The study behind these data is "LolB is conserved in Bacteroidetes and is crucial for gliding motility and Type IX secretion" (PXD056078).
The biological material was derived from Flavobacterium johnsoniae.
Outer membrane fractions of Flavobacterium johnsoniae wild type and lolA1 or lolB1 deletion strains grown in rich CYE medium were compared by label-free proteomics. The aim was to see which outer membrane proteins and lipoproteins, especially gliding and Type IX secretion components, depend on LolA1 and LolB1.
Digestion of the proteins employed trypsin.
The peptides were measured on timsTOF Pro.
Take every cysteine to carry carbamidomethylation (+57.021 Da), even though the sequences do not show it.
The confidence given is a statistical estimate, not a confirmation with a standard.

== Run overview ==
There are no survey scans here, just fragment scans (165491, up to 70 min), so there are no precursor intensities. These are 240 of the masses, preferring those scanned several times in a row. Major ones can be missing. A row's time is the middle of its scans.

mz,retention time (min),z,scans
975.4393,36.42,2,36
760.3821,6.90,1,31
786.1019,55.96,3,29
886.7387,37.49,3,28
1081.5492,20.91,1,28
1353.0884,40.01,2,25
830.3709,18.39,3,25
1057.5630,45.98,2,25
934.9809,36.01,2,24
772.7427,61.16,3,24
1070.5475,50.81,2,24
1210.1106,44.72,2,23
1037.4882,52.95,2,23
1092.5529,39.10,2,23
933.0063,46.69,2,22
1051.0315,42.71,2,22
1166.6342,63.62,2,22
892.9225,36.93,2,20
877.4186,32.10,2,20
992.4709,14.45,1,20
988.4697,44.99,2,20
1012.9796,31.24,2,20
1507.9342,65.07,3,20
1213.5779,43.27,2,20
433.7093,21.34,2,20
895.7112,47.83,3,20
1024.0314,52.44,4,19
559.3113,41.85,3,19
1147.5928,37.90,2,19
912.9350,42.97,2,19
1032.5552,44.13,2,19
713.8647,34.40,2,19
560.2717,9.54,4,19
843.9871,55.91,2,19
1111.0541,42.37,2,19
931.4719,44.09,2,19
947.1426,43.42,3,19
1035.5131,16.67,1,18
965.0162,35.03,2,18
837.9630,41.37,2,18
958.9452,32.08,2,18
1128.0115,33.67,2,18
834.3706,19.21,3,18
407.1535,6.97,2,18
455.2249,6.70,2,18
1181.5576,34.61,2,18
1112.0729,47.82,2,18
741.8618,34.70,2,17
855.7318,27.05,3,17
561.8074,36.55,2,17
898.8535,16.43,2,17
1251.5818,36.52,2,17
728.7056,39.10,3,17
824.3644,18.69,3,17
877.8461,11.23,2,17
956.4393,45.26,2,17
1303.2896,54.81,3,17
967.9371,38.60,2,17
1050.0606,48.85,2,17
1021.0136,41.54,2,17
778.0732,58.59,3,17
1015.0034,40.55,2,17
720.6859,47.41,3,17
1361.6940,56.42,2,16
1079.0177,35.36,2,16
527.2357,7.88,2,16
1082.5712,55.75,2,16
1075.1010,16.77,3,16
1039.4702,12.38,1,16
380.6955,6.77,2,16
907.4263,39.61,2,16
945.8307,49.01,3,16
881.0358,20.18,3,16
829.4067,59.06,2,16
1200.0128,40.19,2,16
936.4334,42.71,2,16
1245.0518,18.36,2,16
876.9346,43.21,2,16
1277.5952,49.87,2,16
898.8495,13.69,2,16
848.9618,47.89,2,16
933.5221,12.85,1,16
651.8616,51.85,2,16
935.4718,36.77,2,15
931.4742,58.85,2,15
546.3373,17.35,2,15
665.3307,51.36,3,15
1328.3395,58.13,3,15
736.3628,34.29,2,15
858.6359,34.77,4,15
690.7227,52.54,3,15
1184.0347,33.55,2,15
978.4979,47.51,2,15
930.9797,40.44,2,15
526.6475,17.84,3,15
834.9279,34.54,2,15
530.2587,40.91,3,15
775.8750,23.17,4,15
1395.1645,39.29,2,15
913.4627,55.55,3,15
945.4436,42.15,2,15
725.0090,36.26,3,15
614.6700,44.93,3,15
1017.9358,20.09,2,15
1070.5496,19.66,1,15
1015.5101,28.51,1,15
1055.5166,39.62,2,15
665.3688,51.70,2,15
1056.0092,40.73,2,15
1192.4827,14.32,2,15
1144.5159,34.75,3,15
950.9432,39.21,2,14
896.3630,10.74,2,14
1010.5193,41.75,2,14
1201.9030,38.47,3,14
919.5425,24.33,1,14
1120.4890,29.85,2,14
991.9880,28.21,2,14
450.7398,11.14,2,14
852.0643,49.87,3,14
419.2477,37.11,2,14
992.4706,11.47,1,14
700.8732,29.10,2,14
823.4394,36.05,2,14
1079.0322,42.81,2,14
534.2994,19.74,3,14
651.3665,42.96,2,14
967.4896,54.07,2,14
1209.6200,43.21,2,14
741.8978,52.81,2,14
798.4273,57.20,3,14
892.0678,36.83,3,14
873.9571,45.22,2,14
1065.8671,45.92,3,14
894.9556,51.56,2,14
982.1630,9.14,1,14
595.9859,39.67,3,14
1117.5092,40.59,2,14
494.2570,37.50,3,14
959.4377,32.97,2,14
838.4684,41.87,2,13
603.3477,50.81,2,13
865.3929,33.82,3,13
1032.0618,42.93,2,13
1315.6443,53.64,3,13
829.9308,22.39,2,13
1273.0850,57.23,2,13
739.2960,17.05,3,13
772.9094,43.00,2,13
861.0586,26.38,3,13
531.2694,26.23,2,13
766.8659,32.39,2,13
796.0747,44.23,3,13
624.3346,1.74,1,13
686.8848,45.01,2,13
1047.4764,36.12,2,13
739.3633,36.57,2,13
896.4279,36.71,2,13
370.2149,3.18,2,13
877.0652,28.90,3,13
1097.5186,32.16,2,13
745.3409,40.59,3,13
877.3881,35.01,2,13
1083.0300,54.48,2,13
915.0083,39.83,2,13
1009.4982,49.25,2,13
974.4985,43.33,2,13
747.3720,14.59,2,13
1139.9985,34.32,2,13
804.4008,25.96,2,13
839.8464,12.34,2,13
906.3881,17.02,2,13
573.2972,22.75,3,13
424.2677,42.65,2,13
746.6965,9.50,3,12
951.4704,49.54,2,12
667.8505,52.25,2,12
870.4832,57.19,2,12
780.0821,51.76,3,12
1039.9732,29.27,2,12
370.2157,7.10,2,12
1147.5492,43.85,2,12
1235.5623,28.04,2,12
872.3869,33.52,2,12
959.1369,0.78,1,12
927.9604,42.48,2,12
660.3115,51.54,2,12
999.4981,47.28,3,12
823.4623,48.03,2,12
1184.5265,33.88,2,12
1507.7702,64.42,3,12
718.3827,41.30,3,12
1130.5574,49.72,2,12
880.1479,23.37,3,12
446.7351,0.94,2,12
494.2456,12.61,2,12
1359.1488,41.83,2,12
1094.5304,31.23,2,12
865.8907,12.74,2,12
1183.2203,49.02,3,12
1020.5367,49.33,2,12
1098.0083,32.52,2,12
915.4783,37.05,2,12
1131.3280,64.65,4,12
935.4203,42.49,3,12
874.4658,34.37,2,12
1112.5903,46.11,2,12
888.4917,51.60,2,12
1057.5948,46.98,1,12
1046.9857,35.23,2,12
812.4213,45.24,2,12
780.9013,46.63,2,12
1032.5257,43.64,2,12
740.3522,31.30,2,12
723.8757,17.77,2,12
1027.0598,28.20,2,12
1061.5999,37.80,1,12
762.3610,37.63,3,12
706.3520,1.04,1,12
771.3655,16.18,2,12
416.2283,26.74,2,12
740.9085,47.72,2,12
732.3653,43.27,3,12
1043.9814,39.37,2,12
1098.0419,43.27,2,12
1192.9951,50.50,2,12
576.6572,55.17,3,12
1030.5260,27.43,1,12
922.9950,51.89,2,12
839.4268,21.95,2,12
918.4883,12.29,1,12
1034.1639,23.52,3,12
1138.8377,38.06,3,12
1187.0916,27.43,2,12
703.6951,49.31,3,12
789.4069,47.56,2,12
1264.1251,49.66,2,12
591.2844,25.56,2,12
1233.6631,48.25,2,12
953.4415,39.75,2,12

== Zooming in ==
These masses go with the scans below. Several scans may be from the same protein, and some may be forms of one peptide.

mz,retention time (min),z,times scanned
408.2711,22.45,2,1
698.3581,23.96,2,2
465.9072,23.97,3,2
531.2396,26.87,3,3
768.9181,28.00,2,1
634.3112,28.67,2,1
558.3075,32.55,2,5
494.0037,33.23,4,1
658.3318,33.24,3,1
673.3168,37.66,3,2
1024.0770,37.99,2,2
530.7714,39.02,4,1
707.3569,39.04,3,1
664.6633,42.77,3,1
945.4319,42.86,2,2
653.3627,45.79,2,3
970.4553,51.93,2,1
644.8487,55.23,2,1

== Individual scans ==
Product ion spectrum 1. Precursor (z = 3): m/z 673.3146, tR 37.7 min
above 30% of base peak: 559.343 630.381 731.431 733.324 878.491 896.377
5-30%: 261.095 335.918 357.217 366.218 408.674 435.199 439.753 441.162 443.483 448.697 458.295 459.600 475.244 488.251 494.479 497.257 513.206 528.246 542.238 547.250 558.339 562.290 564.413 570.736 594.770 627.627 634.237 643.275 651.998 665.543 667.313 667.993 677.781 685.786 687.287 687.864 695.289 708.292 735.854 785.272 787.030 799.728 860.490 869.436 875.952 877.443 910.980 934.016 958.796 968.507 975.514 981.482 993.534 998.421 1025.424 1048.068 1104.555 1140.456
Proposed sequence: KESAMDAYEDFTATPLTK
Est. probability: 99%
Labelled peaks: 357.22 -> y7-H2O²⁺ | 366.22 -> y7²⁺ | 439.75 -> y8²⁺ | 448.70 -> b8²⁺ | 458.30 -> y4 | 497.26 -> y9²⁺ | 513.21 -> b9²⁺ | 547.25 -> b5 | 559.34 -> y5 | 570.74 -> b10²⁺ | 630.38 -> y6 | 667.31 -> precursor-H2O³⁺ | 685.79 -> b12-H2O²⁺ | 731.43 -> y7 | 733.32 -> b7 | 860.49 -> y8-H2O | 878.49 -> y8 | 896.38 -> b8 | 975.51 -> y9-H2O | 993.53 -> y9 | 1025.42 -> b9 | 1104.56 -> y10-H2O | 1140.46 -> b10

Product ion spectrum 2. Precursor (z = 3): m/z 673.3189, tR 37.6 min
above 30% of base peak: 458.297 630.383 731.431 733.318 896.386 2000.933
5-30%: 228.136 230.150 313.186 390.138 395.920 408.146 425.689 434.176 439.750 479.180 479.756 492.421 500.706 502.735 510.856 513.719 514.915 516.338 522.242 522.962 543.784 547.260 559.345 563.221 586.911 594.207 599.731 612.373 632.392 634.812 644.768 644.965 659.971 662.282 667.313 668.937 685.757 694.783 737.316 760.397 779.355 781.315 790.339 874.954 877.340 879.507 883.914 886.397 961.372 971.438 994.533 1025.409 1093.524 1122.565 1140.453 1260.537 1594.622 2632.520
The same precursor as scan 1 and at about the same time. Shared peaks include that scan's b7, b8, b10, y4, y5, y6, y7 and y8²⁺.
Proposed sequence: KESAMDAYEDFTATPLTK
Est. probability: 99%
Labelled peaks: 230.15 -> a2 | 439.75 -> y8²⁺ | 458.30 -> y4 | 479.18 -> int DAYE | 547.26 -> b5 | 559.35 -> y5 | 612.37 -> y6-H2O | 630.38 -> y6 | 634.81 -> y11-NH3²⁺ | 662.28 -> b6 | 667.31 -> precursor-H2O³⁺ | 694.78 -> b12²⁺ | 731.43 -> y7 | 733.32 -> b7 | 896.39 -> b8 | 1122.57 -> y10 | 1140.45 -> b10

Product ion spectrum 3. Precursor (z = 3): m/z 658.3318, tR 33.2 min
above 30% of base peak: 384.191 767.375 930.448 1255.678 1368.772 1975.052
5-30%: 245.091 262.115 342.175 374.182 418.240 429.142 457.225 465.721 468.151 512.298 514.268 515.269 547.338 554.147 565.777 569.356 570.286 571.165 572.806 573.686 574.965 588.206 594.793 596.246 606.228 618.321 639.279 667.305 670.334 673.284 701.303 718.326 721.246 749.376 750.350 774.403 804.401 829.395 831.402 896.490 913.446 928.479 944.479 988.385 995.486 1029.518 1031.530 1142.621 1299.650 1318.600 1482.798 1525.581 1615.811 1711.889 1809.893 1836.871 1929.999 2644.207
Proposed sequence: FNDNNIILVYPHDDRK
Est. probability: 99%
Labelled peaks: 245.09 -> b2-NH3 | 262.12 -> b2 | 342.18 -> int NNI | 384.19 -> y6²⁺ | 418.24 -> y3 | 465.72 -> y7²⁺ | 515.27 -> y8²⁺ | 588.21 -> b5-NH3 | 670.33 -> y5 | 718.33 -> b6 | 749.38 -> y6-H2O | 750.35 -> y6-NH3 | 767.38 -> y6 | 831.40 -> b7 | 913.45 -> y15²⁺ | 930.45 -> y7 | 944.48 -> b8 | 1029.52 -> y8 | 1255.68 -> y10 | 1368.77 -> y11 | 1482.80 -> y12 | 1711.89 -> y14

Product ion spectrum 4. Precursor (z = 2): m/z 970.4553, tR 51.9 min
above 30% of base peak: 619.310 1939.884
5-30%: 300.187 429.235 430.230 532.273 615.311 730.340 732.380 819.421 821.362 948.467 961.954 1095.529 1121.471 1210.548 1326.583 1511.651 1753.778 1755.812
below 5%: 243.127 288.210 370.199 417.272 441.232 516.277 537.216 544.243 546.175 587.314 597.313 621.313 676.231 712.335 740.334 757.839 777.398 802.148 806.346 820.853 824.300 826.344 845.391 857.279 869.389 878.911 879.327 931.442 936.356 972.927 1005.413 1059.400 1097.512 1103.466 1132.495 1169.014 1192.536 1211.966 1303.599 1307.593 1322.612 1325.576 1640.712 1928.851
Proposed sequence: SVIEWDDFESISDEIR
Est. probability: 50%
Other candidates: SVLEWDDFESISDEIR 50%
Labelled peaks for the leading candidate: 300.19 -> b3 | 429.24 -> b4 | 532.27 -> y4 | 587.31 -> a5 | 597.31 -> b5-H2O | 615.31 -> b5 | 619.31 -> y5 | 712.34 -> b6-H2O | 730.34 -> b6 | 732.38 -> y6 | 819.42 -> y7 | 820.85 -> y13²⁺ | 931.44 -> y8-NH3 | 948.47 -> y8 | 961.95 -> precursor-NH3²⁺ | 1095.53 -> y9 | 1103.47 -> b9-H2O | 1121.47 -> b9 | 1192.54 -> y10-H2O | 1210.55 -> y10 | 1303.60 -> b11-H2O | 1307.59 -> y11-H2O | 1325.58 -> y11 | 1511.65 -> y12 | 1640.71 -> y13 | 1753.78 -> y14 | 1939.88 -> precursor

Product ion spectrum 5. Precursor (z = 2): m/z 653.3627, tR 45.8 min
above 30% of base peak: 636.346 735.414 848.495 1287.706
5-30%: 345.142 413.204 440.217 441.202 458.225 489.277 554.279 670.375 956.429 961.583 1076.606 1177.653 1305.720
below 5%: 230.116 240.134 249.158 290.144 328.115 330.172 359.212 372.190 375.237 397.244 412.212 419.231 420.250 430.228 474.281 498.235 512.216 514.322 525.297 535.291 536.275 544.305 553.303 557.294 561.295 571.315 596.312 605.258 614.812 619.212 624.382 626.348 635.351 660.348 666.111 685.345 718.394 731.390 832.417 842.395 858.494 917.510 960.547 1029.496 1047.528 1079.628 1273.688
Proposed sequence: QTDLIVFNLSR
Est. probability: 99%
Labelled peaks: 230.12 -> b2 | 328.12 -> b3-NH3 | 345.14 -> b3 | 359.21 -> y6-H2O²⁺ | 375.24 -> y3 | 430.23 -> a4 | 440.22 -> b4-H2O | 441.20 -> b4-NH3 | 458.23 -> b4 | 489.28 -> y4 | 553.30 -> b5-H2O | 554.28 -> b5-NH3 | 571.32 -> b5 | 636.35 -> y5 | 670.38 -> b6 | 718.39 -> y6-NH3 | 735.41 -> y6 | 848.50 -> y7 | 961.58 -> y8 | 1076.61 -> y9 | 1177.65 -> y10 | 1305.72 -> precursor

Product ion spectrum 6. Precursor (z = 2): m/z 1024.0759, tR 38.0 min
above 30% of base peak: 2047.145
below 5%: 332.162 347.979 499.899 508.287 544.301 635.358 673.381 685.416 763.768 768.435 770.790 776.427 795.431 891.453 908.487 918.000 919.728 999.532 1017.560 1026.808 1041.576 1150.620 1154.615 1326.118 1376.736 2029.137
Proposed sequence: LVGSSVQLIEINKEVYQK
Est. probability: 60%
Other candidates: anything else 40%
Labelled peaks: 776.43 -> y6-H2O | 891.45 -> y7-NH3 | 908.49 -> y7 | 918.00 -> y16²⁺ | 1150.62 -> y9 | 2047.15 -> precursor

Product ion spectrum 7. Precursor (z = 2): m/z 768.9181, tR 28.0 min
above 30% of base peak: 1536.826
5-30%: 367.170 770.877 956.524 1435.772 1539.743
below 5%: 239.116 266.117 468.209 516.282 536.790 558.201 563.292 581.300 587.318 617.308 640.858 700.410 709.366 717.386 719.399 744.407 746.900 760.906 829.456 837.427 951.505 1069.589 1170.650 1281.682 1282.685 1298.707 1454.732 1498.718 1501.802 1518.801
Proposed sequence: THQTIQQIANNLR
Est. probability: 99%
Labelled peaks: 239.12 -> b2 | 367.17 -> b3 | 516.28 -> y4 | 563.29 -> b5-H2O | 581.30 -> b5 | 587.32 -> y5 | 640.86 -> y11-H2O²⁺ | 700.41 -> y6 | 709.37 -> b6 | 837.43 -> b7 | 956.52 -> y8 | 1170.65 -> y10 | 1281.68 -> y11-NH3 | 1298.71 -> y11 | 1435.77 -> y12 | 1536.83 -> precursor

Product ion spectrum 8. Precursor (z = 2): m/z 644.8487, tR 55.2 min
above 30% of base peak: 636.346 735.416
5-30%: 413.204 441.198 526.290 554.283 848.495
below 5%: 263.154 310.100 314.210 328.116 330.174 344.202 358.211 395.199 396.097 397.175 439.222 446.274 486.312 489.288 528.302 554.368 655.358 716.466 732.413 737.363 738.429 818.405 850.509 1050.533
Against scan 5, this peptide measures about 17.03 Da lighter. Shared peaks include that scan's y5, y6 and y7. Shifted by that mass: that scan's b3 to 328.12, b4 to 441.20, b5 to 554.28.
Proposed sequence: (-17.03)-QTDLIVFNLSR
Est. probability: 90%
Labelled peaks: 310.10 -> b3-H2O | 328.12 -> b3 | 358.21 -> y3-NH3 | 413.20 -> a4 | 441.20 -> b4 | 526.29 -> a5 | 554.28 -> b5 | 636.35 -> y5 | 735.42 -> y6 | 848.50 -> y7

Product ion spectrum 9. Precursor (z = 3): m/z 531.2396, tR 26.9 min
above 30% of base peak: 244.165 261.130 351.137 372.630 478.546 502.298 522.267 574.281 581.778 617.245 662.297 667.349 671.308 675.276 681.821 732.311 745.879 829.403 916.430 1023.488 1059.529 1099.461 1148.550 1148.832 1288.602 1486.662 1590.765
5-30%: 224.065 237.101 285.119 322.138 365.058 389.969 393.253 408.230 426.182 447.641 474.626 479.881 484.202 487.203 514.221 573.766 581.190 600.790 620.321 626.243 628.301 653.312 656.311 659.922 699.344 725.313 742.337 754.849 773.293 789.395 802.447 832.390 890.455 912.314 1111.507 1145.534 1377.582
Proposed sequence: unidentified

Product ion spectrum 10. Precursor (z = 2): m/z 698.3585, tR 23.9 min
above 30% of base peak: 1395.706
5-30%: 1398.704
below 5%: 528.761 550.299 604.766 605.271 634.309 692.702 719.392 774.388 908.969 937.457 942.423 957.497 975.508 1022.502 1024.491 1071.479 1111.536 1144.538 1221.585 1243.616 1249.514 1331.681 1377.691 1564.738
Proposed sequence: KGSVSYHSIFDR
Est. probability: 90%
Labelled peaks: 550.30 -> y4 | 634.31 -> y11²⁺ | 774.39 -> y6 | 937.46 -> y7 | 1024.49 -> y8 | 1221.59 -> b11 | 1395.71 -> precursor

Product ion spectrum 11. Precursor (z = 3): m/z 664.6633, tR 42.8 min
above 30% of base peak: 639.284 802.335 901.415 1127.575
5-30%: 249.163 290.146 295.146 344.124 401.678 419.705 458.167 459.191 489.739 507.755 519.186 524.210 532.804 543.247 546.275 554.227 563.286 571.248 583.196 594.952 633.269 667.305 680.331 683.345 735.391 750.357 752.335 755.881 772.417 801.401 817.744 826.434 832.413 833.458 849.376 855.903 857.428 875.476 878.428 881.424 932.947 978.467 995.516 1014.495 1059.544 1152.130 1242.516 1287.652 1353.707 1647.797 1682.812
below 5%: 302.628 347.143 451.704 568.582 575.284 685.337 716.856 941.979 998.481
Proposed sequence: FFNDNNIILVYPHDDR
Est. probability: 99%
Labelled peaks: 290.15 -> y2 | 295.15 -> b2 | 401.68 -> y6²⁺ | 507.76 -> y8²⁺ | 524.21 -> b4 | 639.28 -> y5 | 802.34 -> y6 | 901.42 -> y7 | 978.47 -> b8 | 1014.50 -> y8 | 1127.58 -> y9 | 1353.71 -> b11

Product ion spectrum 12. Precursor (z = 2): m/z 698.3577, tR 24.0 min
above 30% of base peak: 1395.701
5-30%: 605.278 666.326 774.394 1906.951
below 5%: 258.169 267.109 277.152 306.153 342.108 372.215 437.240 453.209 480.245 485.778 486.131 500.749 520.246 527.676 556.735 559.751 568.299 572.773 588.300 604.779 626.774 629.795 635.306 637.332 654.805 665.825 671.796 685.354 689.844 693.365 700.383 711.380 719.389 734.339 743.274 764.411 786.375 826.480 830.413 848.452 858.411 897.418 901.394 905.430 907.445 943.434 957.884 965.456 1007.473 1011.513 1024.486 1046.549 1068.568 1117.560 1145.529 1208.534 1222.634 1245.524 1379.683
Proposed sequence: KGSVSYHSIFDR
Est. probability: 90%
Labelled peaks: 480.25 -> b9²⁺ | 637.33 -> y5 | 689.84 -> precursor-NH3²⁺ | 774.39 -> y6 | 1007.47 -> y8-NH3 | 1024.49 -> y8 | 1395.70 -> precursor
Probably co-isolated: GKGVNESNFLAQQSLKDEK (3+, m/z 698.03): 719.39 -> y6 | 786.38 -> b8 | 1046.55 -> y9 | 1117.56 -> b11 | 1906.95 -> y17

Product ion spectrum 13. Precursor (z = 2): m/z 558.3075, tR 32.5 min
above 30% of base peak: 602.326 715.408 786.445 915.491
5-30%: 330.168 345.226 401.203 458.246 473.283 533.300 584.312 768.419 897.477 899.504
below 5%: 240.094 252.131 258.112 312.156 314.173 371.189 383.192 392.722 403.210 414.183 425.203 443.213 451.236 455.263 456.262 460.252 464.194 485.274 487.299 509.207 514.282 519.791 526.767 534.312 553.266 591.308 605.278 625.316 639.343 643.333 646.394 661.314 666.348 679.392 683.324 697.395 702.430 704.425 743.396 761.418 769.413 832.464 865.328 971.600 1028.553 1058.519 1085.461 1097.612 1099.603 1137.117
Proposed sequence: SLEAIEQIGR
Est. probability: 99%
Labelled peaks: 312.16 -> b3-H2O | 314.17 -> int LEA | 330.17 -> b3 | 345.23 -> y3 | 383.19 -> b4-H2O | 401.20 -> b4 | 443.21 -> int EAIE | 456.26 -> y4-NH3 | 458.25 -> y8²⁺ | 473.28 -> y4 | 514.28 -> b5 | 584.31 -> y5-H2O | 602.33 -> y5 | 625.32 -> b6-H2O | 643.33 -> b6 | 697.40 -> y6-H2O | 715.41 -> y6 | 769.41 -> y7-NH3 | 786.45 -> y7 | 897.48 -> y8-H2O | 915.49 -> y8 | 1028.55 -> y9

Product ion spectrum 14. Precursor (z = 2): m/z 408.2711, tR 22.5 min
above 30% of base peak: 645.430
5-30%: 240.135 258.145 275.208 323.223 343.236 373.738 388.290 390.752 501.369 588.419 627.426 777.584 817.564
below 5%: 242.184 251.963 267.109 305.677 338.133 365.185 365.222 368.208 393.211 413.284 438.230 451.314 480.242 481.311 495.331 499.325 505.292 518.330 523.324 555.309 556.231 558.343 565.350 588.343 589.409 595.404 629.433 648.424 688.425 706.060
Proposed sequence: GLGSILKK
Est. probability: 99%
Labelled peaks: 240.14 -> int LGS-H2O | 258.15 -> int LGS | 275.21 -> y2 | 323.22 -> y6²⁺ | 388.29 -> y3 | 501.37 -> y4 | 523.32 -> b6-H2O | 588.42 -> y5 | 627.43 -> y6-H2O | 645.43 -> y6

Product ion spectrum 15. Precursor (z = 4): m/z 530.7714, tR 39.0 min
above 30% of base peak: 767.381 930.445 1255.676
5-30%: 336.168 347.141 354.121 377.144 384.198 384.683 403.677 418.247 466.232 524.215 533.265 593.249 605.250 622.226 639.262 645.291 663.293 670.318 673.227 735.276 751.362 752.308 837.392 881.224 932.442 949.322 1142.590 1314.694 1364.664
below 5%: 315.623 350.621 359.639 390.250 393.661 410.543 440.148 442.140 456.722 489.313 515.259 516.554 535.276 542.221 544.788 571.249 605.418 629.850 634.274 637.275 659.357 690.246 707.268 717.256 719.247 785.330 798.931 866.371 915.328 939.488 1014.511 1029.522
Compared with scan 11, the neutral mass is about 128.09 Da heavier. Shared peaks include scan 11's b4. Moved by the same mass: scan 11's y5 to 767.38 (y6 here), y6 to 930.45 (y7 here), y7 to 1029.52 (y8 here), y8 to 1142.59 (y9 here), y9 to 1255.68 (y10 here).
Proposed sequence: FFNDNNIILVYPHDDRK
Est. probability: 99%
Labelled peaks: 377.14 -> int FND | 384.20 -> y6²⁺ | 418.25 -> y3 | 456.72 -> y7-H2O²⁺ | 515.26 -> y8²⁺ | 524.22 -> b4 | 533.27 -> y4 | 670.32 -> y5 | 735.28 -> b6-NH3 | 752.31 -> b6 | 767.38 -> y6 | 798.93 -> y13²⁺ | 930.45 -> y7 | 1029.52 -> y8 | 1142.59 -> y9 | 1255.68 -> y10

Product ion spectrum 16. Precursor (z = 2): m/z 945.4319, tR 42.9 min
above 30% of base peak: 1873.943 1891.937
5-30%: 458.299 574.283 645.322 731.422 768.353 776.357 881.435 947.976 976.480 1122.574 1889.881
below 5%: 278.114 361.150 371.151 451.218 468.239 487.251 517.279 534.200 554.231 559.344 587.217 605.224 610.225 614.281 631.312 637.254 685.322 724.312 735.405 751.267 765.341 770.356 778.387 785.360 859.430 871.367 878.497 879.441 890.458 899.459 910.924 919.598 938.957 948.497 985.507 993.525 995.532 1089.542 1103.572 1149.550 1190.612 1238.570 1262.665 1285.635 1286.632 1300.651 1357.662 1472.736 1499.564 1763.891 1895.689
Against scan 1, this peptide measures about 128.07 Da lighter. The peaks in common include that scan's y4, y5, y7, y8 and y9.
Proposed sequence: ESAMDAYEDFTATPLTK
Est. probability: 90%
Labelled peaks: 458.30 -> y4 | 559.34 -> y5 | 587.22 -> b6-H2O | 605.22 -> b6 | 731.42 -> y7 | 878.50 -> y8 | 993.53 -> y9 | 1122.57 -> y10 | 1285.64 -> y11

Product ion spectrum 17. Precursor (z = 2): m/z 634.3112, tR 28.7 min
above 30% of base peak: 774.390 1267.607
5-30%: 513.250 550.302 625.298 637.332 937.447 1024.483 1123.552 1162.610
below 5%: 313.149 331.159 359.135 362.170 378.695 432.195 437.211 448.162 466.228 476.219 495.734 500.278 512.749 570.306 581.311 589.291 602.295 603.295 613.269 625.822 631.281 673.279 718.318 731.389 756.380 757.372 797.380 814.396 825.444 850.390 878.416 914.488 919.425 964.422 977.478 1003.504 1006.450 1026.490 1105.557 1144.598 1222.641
Against scan 12, this peptide measures about 128.09 Da lighter. Shared peaks include scan 12's y5, y6 and y8.
Proposed sequence: GSVSYHSIFDR
Est. probability: 99%
Labelled peaks: 313.15 -> b4-H2O | 331.16 -> b4 | 378.70 -> y6-H2O²⁺ | 437.21 -> y3 | 476.22 -> b5-H2O | 512.75 -> y8²⁺ | 550.30 -> y4 | 613.27 -> b6-H2O | 625.30 -> precursor-H2O²⁺ | 631.28 -> b6 | 637.33 -> y5 | 718.32 -> b7 | 756.38 -> y6-H2O | 757.37 -> y6-NH3 | 774.39 -> y6 | 919.43 -> y7-H2O | 937.45 -> y7 | 1024.48 -> y8 | 1105.56 -> y9-H2O | 1123.55 -> y9 | 1267.61 -> precursor

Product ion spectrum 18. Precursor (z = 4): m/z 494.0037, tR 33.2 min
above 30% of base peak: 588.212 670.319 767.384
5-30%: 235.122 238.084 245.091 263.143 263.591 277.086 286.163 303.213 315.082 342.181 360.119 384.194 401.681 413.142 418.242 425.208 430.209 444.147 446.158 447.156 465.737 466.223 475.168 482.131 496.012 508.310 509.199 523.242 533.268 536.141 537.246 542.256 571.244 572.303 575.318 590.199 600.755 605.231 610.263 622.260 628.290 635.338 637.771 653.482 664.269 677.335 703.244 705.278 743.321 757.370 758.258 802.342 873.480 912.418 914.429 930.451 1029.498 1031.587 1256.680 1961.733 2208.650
Same neutral mass as scan 3, at another charge and at about the same time. Recurring here: scan 3's y3, y5, y6, y6²⁺, y7 and y8.
Proposed sequence: FNDNNIILVYPHDDRK
Est. probability: 99%
Labelled peaks: 245.09 -> b2-NH3 | 303.21 -> y2 | 360.12 -> b3-NH3 | 384.19 -> y6²⁺ | 418.24 -> y3 | 533.27 -> y4 | 588.21 -> b5-NH3 | 605.23 -> b5 | 670.32 -> y5 | 767.38 -> y6 | 912.42 -> y7-H2O | 930.45 -> y7 | 1029.50 -> y8

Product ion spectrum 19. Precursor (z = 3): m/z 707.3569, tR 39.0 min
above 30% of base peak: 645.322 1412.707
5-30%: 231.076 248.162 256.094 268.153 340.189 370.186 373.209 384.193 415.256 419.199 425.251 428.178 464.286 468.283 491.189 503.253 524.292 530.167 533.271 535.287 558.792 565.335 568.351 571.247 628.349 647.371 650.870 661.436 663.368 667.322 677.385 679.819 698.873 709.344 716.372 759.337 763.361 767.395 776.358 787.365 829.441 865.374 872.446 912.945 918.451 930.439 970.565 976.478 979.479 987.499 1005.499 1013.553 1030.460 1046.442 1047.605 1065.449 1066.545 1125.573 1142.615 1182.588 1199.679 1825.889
The same neutral mass as scan 15, at another charge and at about the same time. The peaks in common include that scan's y4, y6²⁺, y7 and y9.
Proposed sequence: FFNDNNIILVYPHDDRK
Est. probability: 90%
Labelled peaks: 384.19 -> y6²⁺ | 533.27 -> y4 | 628.35 -> y10²⁺ | 865.37 -> b7 | 930.44 -> y7 | 1125.57 -> y9-NH3 | 1142.62 -> y9 | 1825.89 -> y15

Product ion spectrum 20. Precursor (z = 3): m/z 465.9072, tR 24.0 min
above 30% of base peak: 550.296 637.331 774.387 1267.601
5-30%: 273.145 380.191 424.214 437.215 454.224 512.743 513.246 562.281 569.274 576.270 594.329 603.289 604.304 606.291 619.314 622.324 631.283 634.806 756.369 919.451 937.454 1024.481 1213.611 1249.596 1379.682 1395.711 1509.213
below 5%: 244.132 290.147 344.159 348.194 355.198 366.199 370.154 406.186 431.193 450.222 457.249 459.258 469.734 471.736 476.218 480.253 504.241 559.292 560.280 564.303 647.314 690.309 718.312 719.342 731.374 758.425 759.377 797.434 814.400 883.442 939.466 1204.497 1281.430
Same neutral mass as scan 12, in a different charge state and at about the same time. Recurring here: scan 12's b9²⁺, y5, y6 and y8.
Proposed sequence: KGSVSYHSIFDR
Est. probability: 99%
Labelled peaks: 290.15 -> y2 | 348.19 -> int SIF | 355.20 -> b4-NH3 | 380.19 -> b7²⁺ | 437.22 -> y3 | 459.26 -> b5 | 471.74 -> b9-NH3²⁺ | 480.25 -> b9²⁺ | 504.24 -> y8-NH3²⁺ | 512.74 -> y8²⁺ | 550.30 -> y4 | 562.28 -> y9²⁺ | 594.33 -> a6 | 604.30 -> b6-H2O | 619.31 -> y5-H2O | 622.32 -> b6 | 637.33 -> y5 | 756.37 -> y6-H2O | 759.38 -> b7 | 774.39 -> y6 | 919.45 -> y7-H2O | 937.45 -> y7 | 1024.48 -> y8 | 1249.60 -> y11-H2O | 1267.60 -> y11 | 1395.71 -> precursor

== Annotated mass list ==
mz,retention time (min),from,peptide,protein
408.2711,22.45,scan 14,GLGSILKK,Sodium/hydrogen exchanger (A5FAS1)
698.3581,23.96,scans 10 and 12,KGSVSYHSIFDR,Sodium/hydrogen exchanger (A5FAS1)
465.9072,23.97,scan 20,KGSVSYHSIFDR,Sodium/hydrogen exchanger (A5FAS1)
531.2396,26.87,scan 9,unknown,-
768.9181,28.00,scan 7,THQTIQQIANNLR,Sodium/hydrogen exchanger (A5FAS1)
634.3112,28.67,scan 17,GSVSYHSIFDR,Sodium/hydrogen exchanger (A5FAS1)
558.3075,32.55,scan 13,SLEAIEQIGR,Sodium/hydrogen exchanger (A5FAS1)
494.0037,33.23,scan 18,FNDNNIILVYPHDDRK,Sodium/hydrogen exchanger (A5FAS1)
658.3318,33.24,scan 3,FNDNNIILVYPHDDRK,Sodium/hydrogen exchanger (A5FAS1)
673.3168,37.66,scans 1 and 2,KESAMDAYEDFTATPLTK,Sodium/hydrogen exchanger (A5FAS1)
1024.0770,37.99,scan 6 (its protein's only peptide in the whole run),LVGSSVQLIEINKEVYQK (uncertain),"RNA methyltransferase, TrmH family (A0A1M5PTA8), if the peptide is right (rests on one peptide)"
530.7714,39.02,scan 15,FFNDNNIILVYPHDDRK,Sodium/hydrogen exchanger (A5FAS1)
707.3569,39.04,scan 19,FFNDNNIILVYPHDDRK,Sodium/hydrogen exchanger (A5FAS1)
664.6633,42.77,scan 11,FFNDNNIILVYPHDDR,Sodium/hydrogen exchanger (A5FAS1)
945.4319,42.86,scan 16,ESAMDAYEDFTATPLTK,Sodium/hydrogen exchanger (A5FAS1)
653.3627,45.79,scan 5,QTDLIVFNLSR,Sodium/hydrogen exchanger (A5FAS1)
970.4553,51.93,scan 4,SVIEWDDFESISDEIR (I or L uncertain),Sodium/hydrogen exchanger (A5FAS1)
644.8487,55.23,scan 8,(-17.03)-QTDLIVFNLSR,Sodium/hydrogen exchanger (A5FAS1)

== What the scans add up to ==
- Scans 1, 2, 3, 4, 5, 7, 8, 10, 11, 12, 13, 14, 15, 16, 17, 18, 19 and 20: 12 peptides of Sodium/hydrogen exchanger (Fjoh_4708, A5FAS1). These scans cover residues 596-608, 617-655 and 663-714 of its 715 residues.